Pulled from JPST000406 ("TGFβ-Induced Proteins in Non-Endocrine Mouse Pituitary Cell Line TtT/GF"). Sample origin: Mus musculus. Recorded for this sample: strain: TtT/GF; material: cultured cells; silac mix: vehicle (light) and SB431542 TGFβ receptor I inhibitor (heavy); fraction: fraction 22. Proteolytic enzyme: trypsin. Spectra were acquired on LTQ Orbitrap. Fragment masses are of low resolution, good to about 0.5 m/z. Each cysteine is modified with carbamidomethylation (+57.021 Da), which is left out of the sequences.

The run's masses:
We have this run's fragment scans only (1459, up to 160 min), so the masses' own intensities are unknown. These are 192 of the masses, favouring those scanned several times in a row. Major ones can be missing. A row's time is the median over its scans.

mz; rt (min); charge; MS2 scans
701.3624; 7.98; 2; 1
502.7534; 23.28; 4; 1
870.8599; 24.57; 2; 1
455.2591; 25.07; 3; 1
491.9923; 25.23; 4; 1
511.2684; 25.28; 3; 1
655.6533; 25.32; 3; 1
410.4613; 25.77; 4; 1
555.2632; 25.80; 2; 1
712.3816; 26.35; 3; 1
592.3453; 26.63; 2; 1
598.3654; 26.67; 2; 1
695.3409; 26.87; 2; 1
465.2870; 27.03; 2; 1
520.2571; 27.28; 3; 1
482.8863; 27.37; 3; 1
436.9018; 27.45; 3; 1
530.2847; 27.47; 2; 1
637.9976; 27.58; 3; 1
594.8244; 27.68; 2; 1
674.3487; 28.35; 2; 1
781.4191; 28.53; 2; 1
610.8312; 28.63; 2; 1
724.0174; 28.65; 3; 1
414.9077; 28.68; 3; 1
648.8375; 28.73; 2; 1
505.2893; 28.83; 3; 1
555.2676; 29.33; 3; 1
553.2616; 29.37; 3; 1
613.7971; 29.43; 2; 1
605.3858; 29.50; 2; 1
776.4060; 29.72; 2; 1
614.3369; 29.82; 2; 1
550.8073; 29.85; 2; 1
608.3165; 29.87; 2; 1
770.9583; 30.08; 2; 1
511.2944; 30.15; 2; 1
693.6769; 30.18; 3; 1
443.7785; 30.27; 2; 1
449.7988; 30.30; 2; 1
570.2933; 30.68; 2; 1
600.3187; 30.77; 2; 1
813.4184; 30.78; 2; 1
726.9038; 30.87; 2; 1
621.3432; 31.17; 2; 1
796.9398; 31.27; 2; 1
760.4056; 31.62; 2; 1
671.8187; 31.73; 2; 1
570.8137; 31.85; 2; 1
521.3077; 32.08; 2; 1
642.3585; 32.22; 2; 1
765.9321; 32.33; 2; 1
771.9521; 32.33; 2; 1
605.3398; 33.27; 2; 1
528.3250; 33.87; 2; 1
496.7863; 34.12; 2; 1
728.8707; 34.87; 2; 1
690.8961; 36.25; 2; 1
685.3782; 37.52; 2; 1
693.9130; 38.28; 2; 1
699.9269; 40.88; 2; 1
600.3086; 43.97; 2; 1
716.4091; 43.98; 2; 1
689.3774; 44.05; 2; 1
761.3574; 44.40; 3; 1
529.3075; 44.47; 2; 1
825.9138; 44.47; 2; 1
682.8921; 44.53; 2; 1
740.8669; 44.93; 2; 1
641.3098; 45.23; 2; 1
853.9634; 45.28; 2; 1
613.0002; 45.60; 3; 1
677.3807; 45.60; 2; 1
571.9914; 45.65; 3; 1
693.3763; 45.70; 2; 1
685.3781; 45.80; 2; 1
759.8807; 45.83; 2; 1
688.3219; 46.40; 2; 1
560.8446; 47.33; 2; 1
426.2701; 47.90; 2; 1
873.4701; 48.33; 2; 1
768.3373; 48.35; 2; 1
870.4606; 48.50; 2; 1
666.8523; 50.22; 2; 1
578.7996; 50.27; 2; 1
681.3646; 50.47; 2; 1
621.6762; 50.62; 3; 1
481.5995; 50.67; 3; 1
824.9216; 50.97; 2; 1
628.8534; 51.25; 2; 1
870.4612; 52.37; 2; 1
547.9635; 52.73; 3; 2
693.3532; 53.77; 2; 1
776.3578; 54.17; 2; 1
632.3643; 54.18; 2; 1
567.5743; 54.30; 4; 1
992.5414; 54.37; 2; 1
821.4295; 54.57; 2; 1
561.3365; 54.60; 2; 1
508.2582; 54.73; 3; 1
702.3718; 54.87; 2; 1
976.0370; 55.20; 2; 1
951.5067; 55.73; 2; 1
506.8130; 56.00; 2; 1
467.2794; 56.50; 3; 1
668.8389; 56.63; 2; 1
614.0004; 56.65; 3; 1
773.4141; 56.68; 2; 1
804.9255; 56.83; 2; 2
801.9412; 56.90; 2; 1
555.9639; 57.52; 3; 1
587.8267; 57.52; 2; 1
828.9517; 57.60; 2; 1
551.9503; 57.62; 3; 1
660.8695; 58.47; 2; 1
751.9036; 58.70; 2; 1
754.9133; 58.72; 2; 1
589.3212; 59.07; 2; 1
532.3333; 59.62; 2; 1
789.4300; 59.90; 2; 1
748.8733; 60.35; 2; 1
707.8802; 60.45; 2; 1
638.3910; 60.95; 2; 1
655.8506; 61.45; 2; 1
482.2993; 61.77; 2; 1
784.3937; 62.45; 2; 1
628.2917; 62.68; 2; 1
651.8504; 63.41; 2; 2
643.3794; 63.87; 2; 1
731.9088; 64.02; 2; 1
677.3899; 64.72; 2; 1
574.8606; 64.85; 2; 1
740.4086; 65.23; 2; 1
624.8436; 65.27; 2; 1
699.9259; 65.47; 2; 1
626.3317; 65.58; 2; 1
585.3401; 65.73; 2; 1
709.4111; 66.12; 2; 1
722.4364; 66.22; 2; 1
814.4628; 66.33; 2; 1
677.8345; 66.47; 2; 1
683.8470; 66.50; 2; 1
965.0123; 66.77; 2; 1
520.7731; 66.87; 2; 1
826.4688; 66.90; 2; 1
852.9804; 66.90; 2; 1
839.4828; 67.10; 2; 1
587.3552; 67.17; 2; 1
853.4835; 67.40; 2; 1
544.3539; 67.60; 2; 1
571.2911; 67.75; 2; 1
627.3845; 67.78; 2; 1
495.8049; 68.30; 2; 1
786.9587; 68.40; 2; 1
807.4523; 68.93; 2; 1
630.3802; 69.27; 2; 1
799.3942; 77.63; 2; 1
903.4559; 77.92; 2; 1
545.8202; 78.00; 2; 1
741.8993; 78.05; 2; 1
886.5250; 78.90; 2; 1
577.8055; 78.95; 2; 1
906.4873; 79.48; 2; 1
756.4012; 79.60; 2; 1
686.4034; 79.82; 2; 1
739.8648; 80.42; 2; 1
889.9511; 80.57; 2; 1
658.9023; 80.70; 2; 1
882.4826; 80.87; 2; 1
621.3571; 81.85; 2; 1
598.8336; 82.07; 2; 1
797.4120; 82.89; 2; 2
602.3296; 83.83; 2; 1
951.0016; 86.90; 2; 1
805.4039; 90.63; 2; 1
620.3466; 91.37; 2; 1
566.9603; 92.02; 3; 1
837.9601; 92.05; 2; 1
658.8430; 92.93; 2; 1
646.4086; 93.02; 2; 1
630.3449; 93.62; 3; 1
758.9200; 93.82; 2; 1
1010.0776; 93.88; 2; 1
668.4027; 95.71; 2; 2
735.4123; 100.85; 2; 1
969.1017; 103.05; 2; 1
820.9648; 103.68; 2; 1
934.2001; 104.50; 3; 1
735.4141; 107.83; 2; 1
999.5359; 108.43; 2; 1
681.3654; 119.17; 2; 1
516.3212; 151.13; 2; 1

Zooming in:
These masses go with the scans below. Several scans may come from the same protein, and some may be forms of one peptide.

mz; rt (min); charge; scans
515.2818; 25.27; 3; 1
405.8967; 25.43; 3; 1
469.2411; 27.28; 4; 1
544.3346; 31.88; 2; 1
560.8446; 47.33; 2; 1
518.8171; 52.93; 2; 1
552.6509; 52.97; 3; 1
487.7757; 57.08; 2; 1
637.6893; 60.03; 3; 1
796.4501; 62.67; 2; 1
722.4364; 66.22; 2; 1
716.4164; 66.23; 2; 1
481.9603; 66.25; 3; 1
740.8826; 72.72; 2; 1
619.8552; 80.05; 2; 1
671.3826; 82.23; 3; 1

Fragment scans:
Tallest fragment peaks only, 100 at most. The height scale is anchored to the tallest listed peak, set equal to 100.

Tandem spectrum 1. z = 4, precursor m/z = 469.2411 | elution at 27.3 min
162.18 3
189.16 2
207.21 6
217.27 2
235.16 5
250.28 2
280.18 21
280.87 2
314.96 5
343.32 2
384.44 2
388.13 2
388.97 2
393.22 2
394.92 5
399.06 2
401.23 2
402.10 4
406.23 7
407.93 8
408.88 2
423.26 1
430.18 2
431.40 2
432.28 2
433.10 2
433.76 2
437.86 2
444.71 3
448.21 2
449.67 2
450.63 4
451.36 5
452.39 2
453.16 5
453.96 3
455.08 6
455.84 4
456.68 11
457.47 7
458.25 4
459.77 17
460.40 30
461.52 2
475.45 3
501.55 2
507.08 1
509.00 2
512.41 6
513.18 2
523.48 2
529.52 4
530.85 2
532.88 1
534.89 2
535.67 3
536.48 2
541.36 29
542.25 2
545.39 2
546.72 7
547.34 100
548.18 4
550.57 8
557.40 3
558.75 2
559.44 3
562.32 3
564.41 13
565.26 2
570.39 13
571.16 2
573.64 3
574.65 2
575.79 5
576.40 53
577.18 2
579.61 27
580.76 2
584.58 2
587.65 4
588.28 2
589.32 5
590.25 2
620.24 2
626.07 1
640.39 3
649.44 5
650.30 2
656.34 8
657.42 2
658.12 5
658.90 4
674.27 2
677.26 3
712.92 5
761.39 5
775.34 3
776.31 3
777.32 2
Explained peaks:
559.44	y4
280.18	y4++
761.39	y6
547.34	y14+++
576.40	y15+++
235.16	b2
541.36	y4-H2O
579.61	y10-NH3++
570.39	y15-H2O+++
542.25	y4-H2O isotope
Potential peptides: {"FSSQIHNNGQSDFR(+6.02)PK(+6.02)": "99%"}
Source protein: Lysyl oxidase homolog 2 (Loxl2, P58022)

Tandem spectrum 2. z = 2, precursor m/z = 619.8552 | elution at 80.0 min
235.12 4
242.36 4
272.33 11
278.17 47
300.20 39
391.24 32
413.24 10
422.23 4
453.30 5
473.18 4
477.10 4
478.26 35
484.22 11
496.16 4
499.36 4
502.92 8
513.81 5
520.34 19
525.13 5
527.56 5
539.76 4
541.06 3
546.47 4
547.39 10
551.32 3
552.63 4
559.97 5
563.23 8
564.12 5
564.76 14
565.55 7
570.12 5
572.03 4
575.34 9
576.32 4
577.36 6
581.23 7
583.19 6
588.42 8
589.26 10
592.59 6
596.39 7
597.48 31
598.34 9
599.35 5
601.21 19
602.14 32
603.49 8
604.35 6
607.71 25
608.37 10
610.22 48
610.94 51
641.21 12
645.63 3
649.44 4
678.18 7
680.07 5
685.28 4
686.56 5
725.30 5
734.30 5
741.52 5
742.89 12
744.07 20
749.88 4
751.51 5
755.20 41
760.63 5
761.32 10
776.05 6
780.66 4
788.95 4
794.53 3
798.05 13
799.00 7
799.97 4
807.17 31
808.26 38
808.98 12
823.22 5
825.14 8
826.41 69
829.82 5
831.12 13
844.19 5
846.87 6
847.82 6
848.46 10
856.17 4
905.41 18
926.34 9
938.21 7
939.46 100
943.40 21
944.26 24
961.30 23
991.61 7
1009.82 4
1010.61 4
Explained peaks:
278.17	y2
391.24	y3
478.26	y4
641.21	y5
755.20	y6
826.41	y7
939.46	y8
300.20	b2
413.24	b3
484.22	b4
598.34	b5
761.32	b6
848.46	b7
581.23	b5-NH3
943.40	b8-H2O
610.94	precursor-H2O++
Potential peptides: {"LWIANYSLPR(+6.02)": "99%"}
Source protein: U4/U6 small nuclear ribonucleoprotein Prp4 (Prpf4, Q9DAW6)

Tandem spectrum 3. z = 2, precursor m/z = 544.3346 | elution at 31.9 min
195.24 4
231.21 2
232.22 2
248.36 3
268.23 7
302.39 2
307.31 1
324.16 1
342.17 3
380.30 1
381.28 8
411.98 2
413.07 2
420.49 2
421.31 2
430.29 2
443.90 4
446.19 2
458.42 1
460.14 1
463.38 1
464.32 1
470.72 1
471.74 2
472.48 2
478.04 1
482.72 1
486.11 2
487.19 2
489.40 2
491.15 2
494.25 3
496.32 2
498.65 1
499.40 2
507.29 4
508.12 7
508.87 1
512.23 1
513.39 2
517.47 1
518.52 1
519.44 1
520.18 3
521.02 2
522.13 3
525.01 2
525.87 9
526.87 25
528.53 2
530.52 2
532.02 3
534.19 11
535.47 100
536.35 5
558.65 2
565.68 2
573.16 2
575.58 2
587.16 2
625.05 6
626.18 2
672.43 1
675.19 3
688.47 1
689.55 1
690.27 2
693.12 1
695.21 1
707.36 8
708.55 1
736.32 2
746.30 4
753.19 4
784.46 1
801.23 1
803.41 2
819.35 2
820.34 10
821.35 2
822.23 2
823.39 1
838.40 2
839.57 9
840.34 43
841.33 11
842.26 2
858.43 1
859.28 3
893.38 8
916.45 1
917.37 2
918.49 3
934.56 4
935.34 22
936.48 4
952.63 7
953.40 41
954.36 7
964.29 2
Explained peaks:
268.23	y2
381.28	y3
494.25	y4
753.19	y6
840.34	y7
953.40	y8
707.36	b6
820.34	b7
935.34	b8
736.32	y6-NH3
822.23	y7-H2O
917.37	b8-H2O
918.49	b8-NH3
535.47	precursor-H2O++
708.55	b6 isotope
821.35	b7 isotope
823.39	y7-H2O isotope
841.33	y7 isotope
954.36	y8 isotope
Potential peptides: {"K(+6.02)LSQMILDK(+6.02)": "99%"}
Source protein: 26S proteasome non-ATPase regulatory subunit 11 (Psmd11, Q8BG32)

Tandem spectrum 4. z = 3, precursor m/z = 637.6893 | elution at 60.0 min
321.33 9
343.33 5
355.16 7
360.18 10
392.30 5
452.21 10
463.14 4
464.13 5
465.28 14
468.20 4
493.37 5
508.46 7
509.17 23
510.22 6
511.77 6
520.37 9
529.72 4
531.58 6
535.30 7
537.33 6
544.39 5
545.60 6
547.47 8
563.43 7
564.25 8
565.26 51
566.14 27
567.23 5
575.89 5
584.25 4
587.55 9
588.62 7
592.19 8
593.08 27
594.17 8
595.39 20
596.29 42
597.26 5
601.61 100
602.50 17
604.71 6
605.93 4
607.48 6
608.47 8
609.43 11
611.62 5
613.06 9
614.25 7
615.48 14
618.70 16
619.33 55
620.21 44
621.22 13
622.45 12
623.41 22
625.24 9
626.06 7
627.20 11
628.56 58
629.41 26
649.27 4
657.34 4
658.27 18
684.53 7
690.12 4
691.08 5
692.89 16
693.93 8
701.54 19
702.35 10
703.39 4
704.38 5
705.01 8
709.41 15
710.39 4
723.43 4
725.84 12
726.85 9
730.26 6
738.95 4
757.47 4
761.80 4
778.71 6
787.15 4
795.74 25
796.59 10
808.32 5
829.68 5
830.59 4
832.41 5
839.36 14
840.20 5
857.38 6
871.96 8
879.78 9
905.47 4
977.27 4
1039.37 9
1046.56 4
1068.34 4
Explained peaks:
321.33	y3
452.21	y4
509.17	y5
596.29	y6
709.41	y7
839.36	y16++
1039.37	b10
520.37	b10++
601.61	b11++
658.27	b12++
692.89	b13-H2O++
510.22	y5 isotope
597.26	y6 isotope
710.39	y7 isotope
Potential peptides: {"VK(+6.02)PQPPLSDAYLSGMPAK(+6.02)": "99%"}
Source protein: Large proline-rich protein BAG6 (Bag6, Q9Z1R2)

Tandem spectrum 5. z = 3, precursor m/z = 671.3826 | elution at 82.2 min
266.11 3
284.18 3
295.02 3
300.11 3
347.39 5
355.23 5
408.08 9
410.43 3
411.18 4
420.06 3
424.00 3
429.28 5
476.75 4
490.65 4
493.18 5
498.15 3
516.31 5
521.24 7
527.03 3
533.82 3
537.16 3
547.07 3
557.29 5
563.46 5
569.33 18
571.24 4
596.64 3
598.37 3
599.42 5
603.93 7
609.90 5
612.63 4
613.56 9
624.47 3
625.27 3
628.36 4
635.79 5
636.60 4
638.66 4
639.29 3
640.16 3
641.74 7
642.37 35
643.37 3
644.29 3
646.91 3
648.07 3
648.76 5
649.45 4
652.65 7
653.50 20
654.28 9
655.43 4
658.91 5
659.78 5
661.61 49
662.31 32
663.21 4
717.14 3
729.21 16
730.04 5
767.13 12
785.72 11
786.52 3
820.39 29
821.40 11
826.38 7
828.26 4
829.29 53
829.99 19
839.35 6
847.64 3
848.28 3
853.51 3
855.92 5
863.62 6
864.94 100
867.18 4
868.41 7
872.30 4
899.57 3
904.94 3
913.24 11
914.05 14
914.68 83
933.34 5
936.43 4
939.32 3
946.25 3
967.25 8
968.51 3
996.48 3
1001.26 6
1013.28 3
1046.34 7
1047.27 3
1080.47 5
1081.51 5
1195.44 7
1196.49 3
Explained peaks:
628.36	y5
729.21	y12++
785.72	y13++
829.29	y14++
864.94	y15++
914.68	y16++
642.37	y17+++
284.18	b3
355.23	b4
820.39	y14-H2O++
Potential peptides: {"SPVASIVYELNPNFK(+6.02)PPK(+6.02)": "99%"}
Source protein: Asparagine--tRNA ligase, cytoplasmic (Nars1, Q8BP47)

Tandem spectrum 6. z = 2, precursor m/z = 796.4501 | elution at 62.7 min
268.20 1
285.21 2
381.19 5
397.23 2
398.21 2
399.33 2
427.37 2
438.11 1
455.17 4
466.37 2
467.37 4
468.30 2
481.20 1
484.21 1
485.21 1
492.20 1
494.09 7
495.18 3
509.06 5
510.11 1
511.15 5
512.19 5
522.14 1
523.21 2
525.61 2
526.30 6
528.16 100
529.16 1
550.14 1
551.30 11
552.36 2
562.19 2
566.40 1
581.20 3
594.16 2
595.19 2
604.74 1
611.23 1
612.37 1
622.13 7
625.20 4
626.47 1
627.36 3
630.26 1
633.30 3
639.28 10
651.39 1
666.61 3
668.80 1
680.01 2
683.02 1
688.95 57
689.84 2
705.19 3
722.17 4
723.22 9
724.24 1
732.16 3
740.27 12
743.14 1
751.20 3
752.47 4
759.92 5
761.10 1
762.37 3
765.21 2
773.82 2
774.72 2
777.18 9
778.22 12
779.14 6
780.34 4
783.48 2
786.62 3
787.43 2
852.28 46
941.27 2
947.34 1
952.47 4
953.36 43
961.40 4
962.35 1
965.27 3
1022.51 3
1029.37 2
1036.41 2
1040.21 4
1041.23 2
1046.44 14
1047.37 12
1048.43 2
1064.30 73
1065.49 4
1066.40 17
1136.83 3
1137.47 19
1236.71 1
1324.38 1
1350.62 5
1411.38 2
Explained peaks:
528.16	y4
627.36	y5
398.21	y7++
852.28	y8
953.36	y9
1066.40	y10
1137.47	y11
1350.62	y13
455.17	b4
526.30	b5
639.28	b6
740.27	b7
965.27	b10
1064.30	b11
511.15	y4-NH3
778.22	y7-NH3
509.06	b5-NH3
622.13	b6-NH3
723.22	b7-NH3
1046.44	b11-H2O
529.16	y4 isotope
724.24	b7-NH3 isotope
779.14	y7-NH3 isotope
1065.49	b11 isotope
Potential peptides: {"LQNVAITGPAVPYSR(+6.02)": "99%"}
Source protein: E3 ubiquitin-protein ligase NEDD4 (Nedd4, P46935)

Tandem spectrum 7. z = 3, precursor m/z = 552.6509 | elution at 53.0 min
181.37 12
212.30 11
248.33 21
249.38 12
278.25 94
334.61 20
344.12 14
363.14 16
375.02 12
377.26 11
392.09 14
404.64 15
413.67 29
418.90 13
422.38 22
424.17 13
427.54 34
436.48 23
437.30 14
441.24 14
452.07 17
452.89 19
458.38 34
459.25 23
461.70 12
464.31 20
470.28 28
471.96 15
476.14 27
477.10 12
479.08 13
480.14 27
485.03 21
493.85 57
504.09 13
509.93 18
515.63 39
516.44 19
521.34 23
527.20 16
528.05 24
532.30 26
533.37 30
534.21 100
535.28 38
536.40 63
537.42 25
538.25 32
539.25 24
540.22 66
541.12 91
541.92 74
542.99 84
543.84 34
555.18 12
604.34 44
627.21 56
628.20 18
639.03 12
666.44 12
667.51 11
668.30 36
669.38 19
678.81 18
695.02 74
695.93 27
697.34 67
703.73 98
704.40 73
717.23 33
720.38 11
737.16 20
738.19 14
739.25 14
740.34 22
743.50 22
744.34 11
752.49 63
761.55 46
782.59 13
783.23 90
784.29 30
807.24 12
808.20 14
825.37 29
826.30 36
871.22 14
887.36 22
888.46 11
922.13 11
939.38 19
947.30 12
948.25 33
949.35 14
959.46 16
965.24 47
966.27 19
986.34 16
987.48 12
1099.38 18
Explained peaks:
534.21	y4
697.34	y5
825.37	y6
939.38	y7
470.28	y7++
761.55	y12++
604.34	b5
959.46	b8
678.81	b11++
752.49	b12++
535.28	y4 isotope
Potential peptides: {"K(+6.02)QVEILNQYPHFK(+6.02)": "99%"}
Source protein: Epoxide hydrolase 1 (Ephx1, Q9D379)

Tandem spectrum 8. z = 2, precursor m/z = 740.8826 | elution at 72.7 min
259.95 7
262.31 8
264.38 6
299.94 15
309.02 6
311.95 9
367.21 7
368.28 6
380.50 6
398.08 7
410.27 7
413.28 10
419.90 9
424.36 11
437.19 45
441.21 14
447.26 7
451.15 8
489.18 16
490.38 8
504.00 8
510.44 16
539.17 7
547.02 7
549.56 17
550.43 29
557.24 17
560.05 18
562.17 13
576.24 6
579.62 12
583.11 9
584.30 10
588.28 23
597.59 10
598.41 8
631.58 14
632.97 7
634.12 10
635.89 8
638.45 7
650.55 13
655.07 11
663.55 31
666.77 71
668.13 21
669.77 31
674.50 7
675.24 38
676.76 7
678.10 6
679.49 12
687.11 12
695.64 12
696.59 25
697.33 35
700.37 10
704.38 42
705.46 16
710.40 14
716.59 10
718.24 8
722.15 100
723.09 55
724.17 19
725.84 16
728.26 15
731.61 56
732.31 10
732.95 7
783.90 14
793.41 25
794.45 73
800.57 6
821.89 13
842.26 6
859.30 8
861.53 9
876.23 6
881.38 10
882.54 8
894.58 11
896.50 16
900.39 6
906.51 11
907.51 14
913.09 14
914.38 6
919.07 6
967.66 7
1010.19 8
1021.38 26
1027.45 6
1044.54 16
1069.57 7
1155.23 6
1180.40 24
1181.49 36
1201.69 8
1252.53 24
Explained peaks:
309.02	y2
437.19	y4
550.43	y5
663.55	y6
794.45	y7
907.51	y8
1021.38	y9
1181.49	y10
1252.53	y11
675.24	y12++
299.94	b3
687.11	b6
1044.54	b9
557.24	b5-NH3
914.38	b8-NH3
1027.45	b9-NH3
731.61	precursor-H2O++
Potential peptides: {"MPACNIMLLGAQR(+6.02)": "99%"}
Source protein: U4/U6 small nuclear ribonucleoprotein Prp31 (Prpf31, Q8CCF0)

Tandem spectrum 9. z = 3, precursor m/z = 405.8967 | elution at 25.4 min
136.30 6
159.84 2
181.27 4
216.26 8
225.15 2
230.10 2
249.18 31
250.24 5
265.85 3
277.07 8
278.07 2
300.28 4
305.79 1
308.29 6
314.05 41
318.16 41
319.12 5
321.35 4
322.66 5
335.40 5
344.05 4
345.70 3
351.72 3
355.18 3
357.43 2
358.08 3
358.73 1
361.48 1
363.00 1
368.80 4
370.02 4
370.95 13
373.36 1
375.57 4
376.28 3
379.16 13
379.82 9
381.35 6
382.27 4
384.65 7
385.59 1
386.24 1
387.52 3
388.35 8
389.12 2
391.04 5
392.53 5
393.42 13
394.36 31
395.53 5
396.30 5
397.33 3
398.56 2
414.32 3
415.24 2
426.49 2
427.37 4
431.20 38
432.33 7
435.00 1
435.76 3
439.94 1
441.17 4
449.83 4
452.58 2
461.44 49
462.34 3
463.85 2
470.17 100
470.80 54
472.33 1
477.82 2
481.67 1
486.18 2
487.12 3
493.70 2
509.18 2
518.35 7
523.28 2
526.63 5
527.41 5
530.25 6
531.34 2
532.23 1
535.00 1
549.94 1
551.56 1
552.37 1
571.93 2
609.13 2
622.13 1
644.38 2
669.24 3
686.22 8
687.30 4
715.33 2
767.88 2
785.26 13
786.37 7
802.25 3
Explained peaks:
318.16	y2
431.20	y3
530.25	y4
644.38	y5
322.66	y5++
715.33	y6
470.17	y8++
314.05	y8+++
277.07	b2
686.22	b6
785.26	b7
393.42	b7++
249.18	a2
432.33	y3 isotope
531.34	y4 isotope
687.30	b6 isotope
786.37	b7 isotope
Potential peptides: {"YIHSANVLHR(+6.02)": "99%"}
Source protein: Mitogen-activated protein kinase 1 (Mapk1, P63085) (or a close relative)

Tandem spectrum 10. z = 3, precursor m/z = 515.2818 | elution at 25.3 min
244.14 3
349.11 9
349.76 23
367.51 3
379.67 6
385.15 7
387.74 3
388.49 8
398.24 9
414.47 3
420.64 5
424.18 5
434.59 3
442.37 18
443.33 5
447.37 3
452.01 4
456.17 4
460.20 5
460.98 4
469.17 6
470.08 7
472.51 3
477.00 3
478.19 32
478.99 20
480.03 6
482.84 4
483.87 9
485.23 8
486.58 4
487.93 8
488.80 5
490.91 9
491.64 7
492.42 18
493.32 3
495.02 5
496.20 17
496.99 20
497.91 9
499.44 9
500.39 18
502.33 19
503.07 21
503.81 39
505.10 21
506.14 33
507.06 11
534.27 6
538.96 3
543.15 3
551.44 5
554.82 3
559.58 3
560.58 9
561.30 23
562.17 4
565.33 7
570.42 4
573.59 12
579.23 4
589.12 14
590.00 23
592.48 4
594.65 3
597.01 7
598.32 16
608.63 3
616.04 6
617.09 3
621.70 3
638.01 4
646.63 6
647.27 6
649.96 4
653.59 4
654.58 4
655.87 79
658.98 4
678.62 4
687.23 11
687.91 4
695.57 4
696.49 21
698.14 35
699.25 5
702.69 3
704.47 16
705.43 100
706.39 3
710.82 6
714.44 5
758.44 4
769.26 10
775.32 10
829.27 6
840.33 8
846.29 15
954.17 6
Explained peaks:
398.24	y4
561.30	y5
698.14	y6
349.76	y6++
769.26	y7
840.33	y8
478.19	y9++
598.32	y11++
655.87	y12++
705.43	y13++
349.11	b3
775.32	b7
846.29	b8
492.42	b9++
573.59	b10++
687.23	b6-NH3 or b13-H2O++
696.49	b13++ or y13-H2O++
562.17	y5 isotope
699.25	y6 isotope
Potential peptides: {"K(+6.02)VDQLNAAHYSTGK(+6.02)": "99%"}
Source protein: RING-type E3 ubiquitin-protein ligase PPIL2 (Ppil2, Q9D787)

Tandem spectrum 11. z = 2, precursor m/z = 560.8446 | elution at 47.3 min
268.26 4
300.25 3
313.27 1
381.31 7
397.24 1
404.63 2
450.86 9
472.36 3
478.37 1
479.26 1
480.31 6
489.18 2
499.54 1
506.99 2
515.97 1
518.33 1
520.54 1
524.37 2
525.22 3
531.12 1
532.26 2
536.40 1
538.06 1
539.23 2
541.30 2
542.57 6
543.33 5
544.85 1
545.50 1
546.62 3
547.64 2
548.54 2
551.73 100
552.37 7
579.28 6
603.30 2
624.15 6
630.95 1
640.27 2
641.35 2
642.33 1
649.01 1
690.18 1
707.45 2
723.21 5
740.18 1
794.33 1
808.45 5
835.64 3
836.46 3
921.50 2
Explained peaks:
268.26	y2
381.31	y3
480.31	y4
579.28	y5
808.45	y7
921.50	y8
641.35	b6
525.22	b5-NH3
835.64	b8-H2O
551.73	precursor-H2O++
642.33	b6 isotope
Potential peptides: {"QAITQVVISR(+6.02)": "99%"}
Source protein: Sideroflexin-1 (Sfxn1, Q99JR1)

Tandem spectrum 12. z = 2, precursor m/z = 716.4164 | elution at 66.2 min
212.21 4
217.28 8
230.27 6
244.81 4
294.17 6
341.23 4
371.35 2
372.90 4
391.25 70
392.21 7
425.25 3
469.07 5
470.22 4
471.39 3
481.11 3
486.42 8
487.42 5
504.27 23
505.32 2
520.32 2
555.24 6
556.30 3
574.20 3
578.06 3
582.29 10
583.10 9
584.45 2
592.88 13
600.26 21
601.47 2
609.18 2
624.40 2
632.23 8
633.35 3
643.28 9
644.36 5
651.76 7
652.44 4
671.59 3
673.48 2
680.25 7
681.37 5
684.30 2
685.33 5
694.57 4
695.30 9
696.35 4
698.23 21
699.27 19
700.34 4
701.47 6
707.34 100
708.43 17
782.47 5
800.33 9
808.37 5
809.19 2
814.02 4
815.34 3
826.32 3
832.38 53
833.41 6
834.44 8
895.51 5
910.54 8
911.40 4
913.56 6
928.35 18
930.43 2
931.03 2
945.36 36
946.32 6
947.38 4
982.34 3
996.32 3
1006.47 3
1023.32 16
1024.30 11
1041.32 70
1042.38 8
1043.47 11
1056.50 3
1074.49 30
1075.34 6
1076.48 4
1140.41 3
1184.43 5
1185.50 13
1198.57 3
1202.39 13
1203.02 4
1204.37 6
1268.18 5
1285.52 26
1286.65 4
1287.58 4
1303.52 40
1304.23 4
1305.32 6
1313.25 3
Explained peaks:
294.17	y2
391.25	y3
504.27	y4
632.23	y5
832.38	y7
945.36	y8
1074.49	y9
1202.39	y10
1303.52	y11
600.26	b5
800.33	b7
928.35	b8
1041.32	b9
1285.52	b11
815.34	y7-NH3
1056.50	y9-H2O
1185.50	y10-NH3
592.88	y10-H2O++
469.07	b4-H2O
582.29	b5-H2O
695.30	b6-H2O
910.54	b8-H2O
1023.32	b9-H2O
643.28	b11++ or y11-H2O++
707.34	precursor-H2O++
392.21	y3 isotope
505.32	y4 isotope
633.35	y5 isotope
833.41	y7 isotope
946.32	y8 isotope
1024.30	b9-H2O isotope
1042.38	b9 isotope
1075.34	y9 isotope
Potential peptides: {"KTQEILSQLPFK": "99%"}
Source protein: Glutaredoxin-1 (Glrx, Q9QUH0)

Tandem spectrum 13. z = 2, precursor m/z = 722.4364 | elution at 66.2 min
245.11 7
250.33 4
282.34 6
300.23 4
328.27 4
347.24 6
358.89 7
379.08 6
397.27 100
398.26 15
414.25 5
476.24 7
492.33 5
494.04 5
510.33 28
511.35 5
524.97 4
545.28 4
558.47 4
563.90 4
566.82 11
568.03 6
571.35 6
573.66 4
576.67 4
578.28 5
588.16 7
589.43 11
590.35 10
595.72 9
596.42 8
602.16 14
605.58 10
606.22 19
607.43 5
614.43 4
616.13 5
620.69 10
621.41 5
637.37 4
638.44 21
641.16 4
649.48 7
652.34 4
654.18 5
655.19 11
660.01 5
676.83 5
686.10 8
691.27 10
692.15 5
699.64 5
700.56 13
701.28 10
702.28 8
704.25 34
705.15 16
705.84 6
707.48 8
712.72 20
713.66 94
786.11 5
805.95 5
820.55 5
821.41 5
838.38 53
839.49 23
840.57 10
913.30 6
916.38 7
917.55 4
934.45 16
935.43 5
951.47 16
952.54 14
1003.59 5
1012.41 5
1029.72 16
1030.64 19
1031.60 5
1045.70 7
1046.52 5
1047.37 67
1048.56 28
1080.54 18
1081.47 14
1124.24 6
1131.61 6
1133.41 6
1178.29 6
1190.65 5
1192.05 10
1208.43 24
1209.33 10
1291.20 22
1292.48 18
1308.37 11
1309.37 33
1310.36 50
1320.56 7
Explained peaks:
300.23	y2
397.27	y3
510.33	y4
638.44	y5
838.38	y7
951.47	y8
1080.54	y9
1208.43	y10
1309.37	y11
655.19	y11++
606.22	b5
934.45	b8
1047.37	b9
379.08	y3-H2O
1190.65	y10-H2O
588.16	b5-H2O
701.28	b6-H2O
916.38	b8-H2O
578.28	a5
713.66	precursor-H2O++
398.26	y3 isotope
511.35	y4 isotope
839.49	y7 isotope
917.55	b8-H2O isotope
935.43	b8 isotope
1048.56	b9 isotope
1081.47	y9 isotope
1209.33	y10 isotope
Potential peptides: {"K(+6.02)TQEILSQLPFK(+6.02)": "99%"}
Source protein: Glutaredoxin-1 (Glrx, Q9QUH0)

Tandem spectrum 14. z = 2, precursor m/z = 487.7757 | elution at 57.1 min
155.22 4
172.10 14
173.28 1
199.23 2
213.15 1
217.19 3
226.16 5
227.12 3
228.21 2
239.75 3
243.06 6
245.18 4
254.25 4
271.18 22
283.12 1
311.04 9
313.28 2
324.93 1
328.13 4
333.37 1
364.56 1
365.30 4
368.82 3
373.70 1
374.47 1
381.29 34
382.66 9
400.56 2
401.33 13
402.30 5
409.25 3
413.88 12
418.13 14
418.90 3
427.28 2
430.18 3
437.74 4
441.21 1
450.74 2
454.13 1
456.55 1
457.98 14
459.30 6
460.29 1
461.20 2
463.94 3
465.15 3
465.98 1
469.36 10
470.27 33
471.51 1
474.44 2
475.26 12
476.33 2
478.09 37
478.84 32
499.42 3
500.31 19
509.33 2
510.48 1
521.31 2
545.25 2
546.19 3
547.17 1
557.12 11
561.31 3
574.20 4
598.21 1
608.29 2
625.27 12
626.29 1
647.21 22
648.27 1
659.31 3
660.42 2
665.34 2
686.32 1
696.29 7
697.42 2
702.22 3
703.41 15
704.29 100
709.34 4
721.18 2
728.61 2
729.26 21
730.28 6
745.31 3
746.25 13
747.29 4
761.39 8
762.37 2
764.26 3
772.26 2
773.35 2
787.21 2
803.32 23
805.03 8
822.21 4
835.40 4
Explained peaks:
401.33	y3
500.31	y4
704.29	y6
459.30	y8++
172.10	b2
271.18	b3
328.13	b4
475.26	b5
311.04	b4-NH3
703.41	b7-H2O
243.06	a3
478.84	precursor-H2O++
476.33	b5 isotope
Potential peptides: {"GNVGFVFTK(+6.02)": "99%"}
Source protein: Large ribosomal subunit protein uL10 (Rplp0, P14869)

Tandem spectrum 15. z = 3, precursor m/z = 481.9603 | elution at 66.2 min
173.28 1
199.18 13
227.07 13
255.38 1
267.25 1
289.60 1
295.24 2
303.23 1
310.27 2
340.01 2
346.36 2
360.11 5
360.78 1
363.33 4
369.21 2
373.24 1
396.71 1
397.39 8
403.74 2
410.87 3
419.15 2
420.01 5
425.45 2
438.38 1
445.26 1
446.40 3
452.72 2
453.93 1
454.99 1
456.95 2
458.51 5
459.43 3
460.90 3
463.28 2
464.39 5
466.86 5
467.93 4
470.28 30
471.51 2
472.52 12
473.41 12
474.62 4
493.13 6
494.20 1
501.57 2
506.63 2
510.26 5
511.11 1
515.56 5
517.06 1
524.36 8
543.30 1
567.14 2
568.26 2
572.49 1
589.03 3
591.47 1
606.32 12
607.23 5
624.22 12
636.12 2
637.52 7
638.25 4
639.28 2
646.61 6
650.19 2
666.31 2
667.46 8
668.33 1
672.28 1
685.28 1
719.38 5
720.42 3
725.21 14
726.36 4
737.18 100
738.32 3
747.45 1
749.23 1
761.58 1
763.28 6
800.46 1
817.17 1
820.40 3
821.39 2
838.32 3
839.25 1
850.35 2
The same neutral mass as scan 13, in a different charge state and at about the same time. The peaks in common include that scan's b5, y4, y5 and y7.
Explained peaks:
199.18	y3++
510.26	y4
638.25	y5
725.21	y6
363.33	y6++
838.32	y7
493.13	b4
606.32	b5
719.38	b6
524.36	b9++
494.20	b4 isotope
511.11	y4 isotope
607.23	b5 isotope
720.42	b6 isotope
726.36	y6 isotope
839.25	y7 isotope
Potential peptides: {"K(+6.02)TQEILSQLPFK(+6.02)": "99%"}
Source protein: Glutaredoxin-1 (Glrx, Q9QUH0)

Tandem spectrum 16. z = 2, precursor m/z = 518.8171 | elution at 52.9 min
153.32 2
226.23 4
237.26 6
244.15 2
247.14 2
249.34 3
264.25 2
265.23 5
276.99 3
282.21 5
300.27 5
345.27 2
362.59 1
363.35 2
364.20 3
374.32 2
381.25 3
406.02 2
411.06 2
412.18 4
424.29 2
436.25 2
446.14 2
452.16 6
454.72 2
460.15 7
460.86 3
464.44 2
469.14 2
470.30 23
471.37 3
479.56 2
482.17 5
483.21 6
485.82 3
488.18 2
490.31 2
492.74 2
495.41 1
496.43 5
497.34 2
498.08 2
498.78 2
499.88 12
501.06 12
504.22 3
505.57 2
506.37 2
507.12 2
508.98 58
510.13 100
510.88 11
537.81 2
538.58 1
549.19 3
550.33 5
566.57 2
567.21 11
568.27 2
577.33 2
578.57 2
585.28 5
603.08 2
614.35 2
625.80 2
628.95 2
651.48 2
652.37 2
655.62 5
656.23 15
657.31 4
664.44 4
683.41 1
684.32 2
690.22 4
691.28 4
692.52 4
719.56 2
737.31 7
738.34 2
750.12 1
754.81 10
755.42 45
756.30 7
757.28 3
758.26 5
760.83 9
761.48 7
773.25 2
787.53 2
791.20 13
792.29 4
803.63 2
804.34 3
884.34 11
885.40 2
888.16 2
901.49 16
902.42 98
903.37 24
Explained peaks:
470.30	y4
585.28	y5
656.23	y6
755.42	y7
902.42	y8
381.25	b3
567.21	b5
884.34	b8
364.20	b3-NH3
549.19	b5-H2O
510.13	precursor-H2O++
471.37	y4 isotope
657.31	y6 isotope
756.30	y7 isotope
903.37	y8 isotope
Potential peptides: {"K(+6.02)FVADGIFK(+6.02)": "99%"}
Source protein: Small ribosomal subunit protein uS3 (Rps3, P62908)

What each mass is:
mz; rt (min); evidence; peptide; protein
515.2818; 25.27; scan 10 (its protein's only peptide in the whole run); K(+6.02)VDQLNAAHYSTGK(+6.02); Ppil2 (rests on one peptide)
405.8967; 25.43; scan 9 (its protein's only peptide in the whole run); YIHSANVLHR(+6.02); Mapk1 (or a close relative) (rests on one peptide)
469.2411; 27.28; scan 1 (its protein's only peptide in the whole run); FSSQIHNNGQSDFR(+6.02)PK(+6.02); Loxl2 (rests on one peptide)
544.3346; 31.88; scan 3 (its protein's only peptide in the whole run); K(+6.02)LSQMILDK(+6.02); Psmd11 (rests on one peptide)
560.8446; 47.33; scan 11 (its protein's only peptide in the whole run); QAITQVVISR(+6.02); Sfxn1 (rests on one peptide)
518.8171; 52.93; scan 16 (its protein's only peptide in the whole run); K(+6.02)FVADGIFK(+6.02); Rps3 (rests on one peptide)
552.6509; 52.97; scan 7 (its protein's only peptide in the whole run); K(+6.02)QVEILNQYPHFK(+6.02); Ephx1 (rests on one peptide)
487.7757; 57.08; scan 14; GNVGFVFTK(+6.02); Rplp0
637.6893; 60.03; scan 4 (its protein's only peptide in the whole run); VK(+6.02)PQPPLSDAYLSGMPAK(+6.02); Bag6 (rests on one peptide)
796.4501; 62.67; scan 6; LQNVAITGPAVPYSR(+6.02); Nedd4
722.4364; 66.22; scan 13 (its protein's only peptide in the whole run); K(+6.02)TQEILSQLPFK(+6.02); Glrx (rests on one peptide)
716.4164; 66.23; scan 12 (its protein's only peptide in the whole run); KTQEILSQLPFK; Glrx (rests on one peptide)
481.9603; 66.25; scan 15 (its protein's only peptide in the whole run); K(+6.02)TQEILSQLPFK(+6.02); Glrx (rests on one peptide)
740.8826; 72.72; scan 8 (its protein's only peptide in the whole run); MPACNIMLLGAQR(+6.02); Prpf31 (rests on one peptide)
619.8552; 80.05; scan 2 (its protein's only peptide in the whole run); LWIANYSLPR(+6.02); Prpf4 (rests on one peptide)
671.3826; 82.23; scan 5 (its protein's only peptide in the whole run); SPVASIVYELNPNFK(+6.02)PPK(+6.02); Nars1 (rests on one peptide)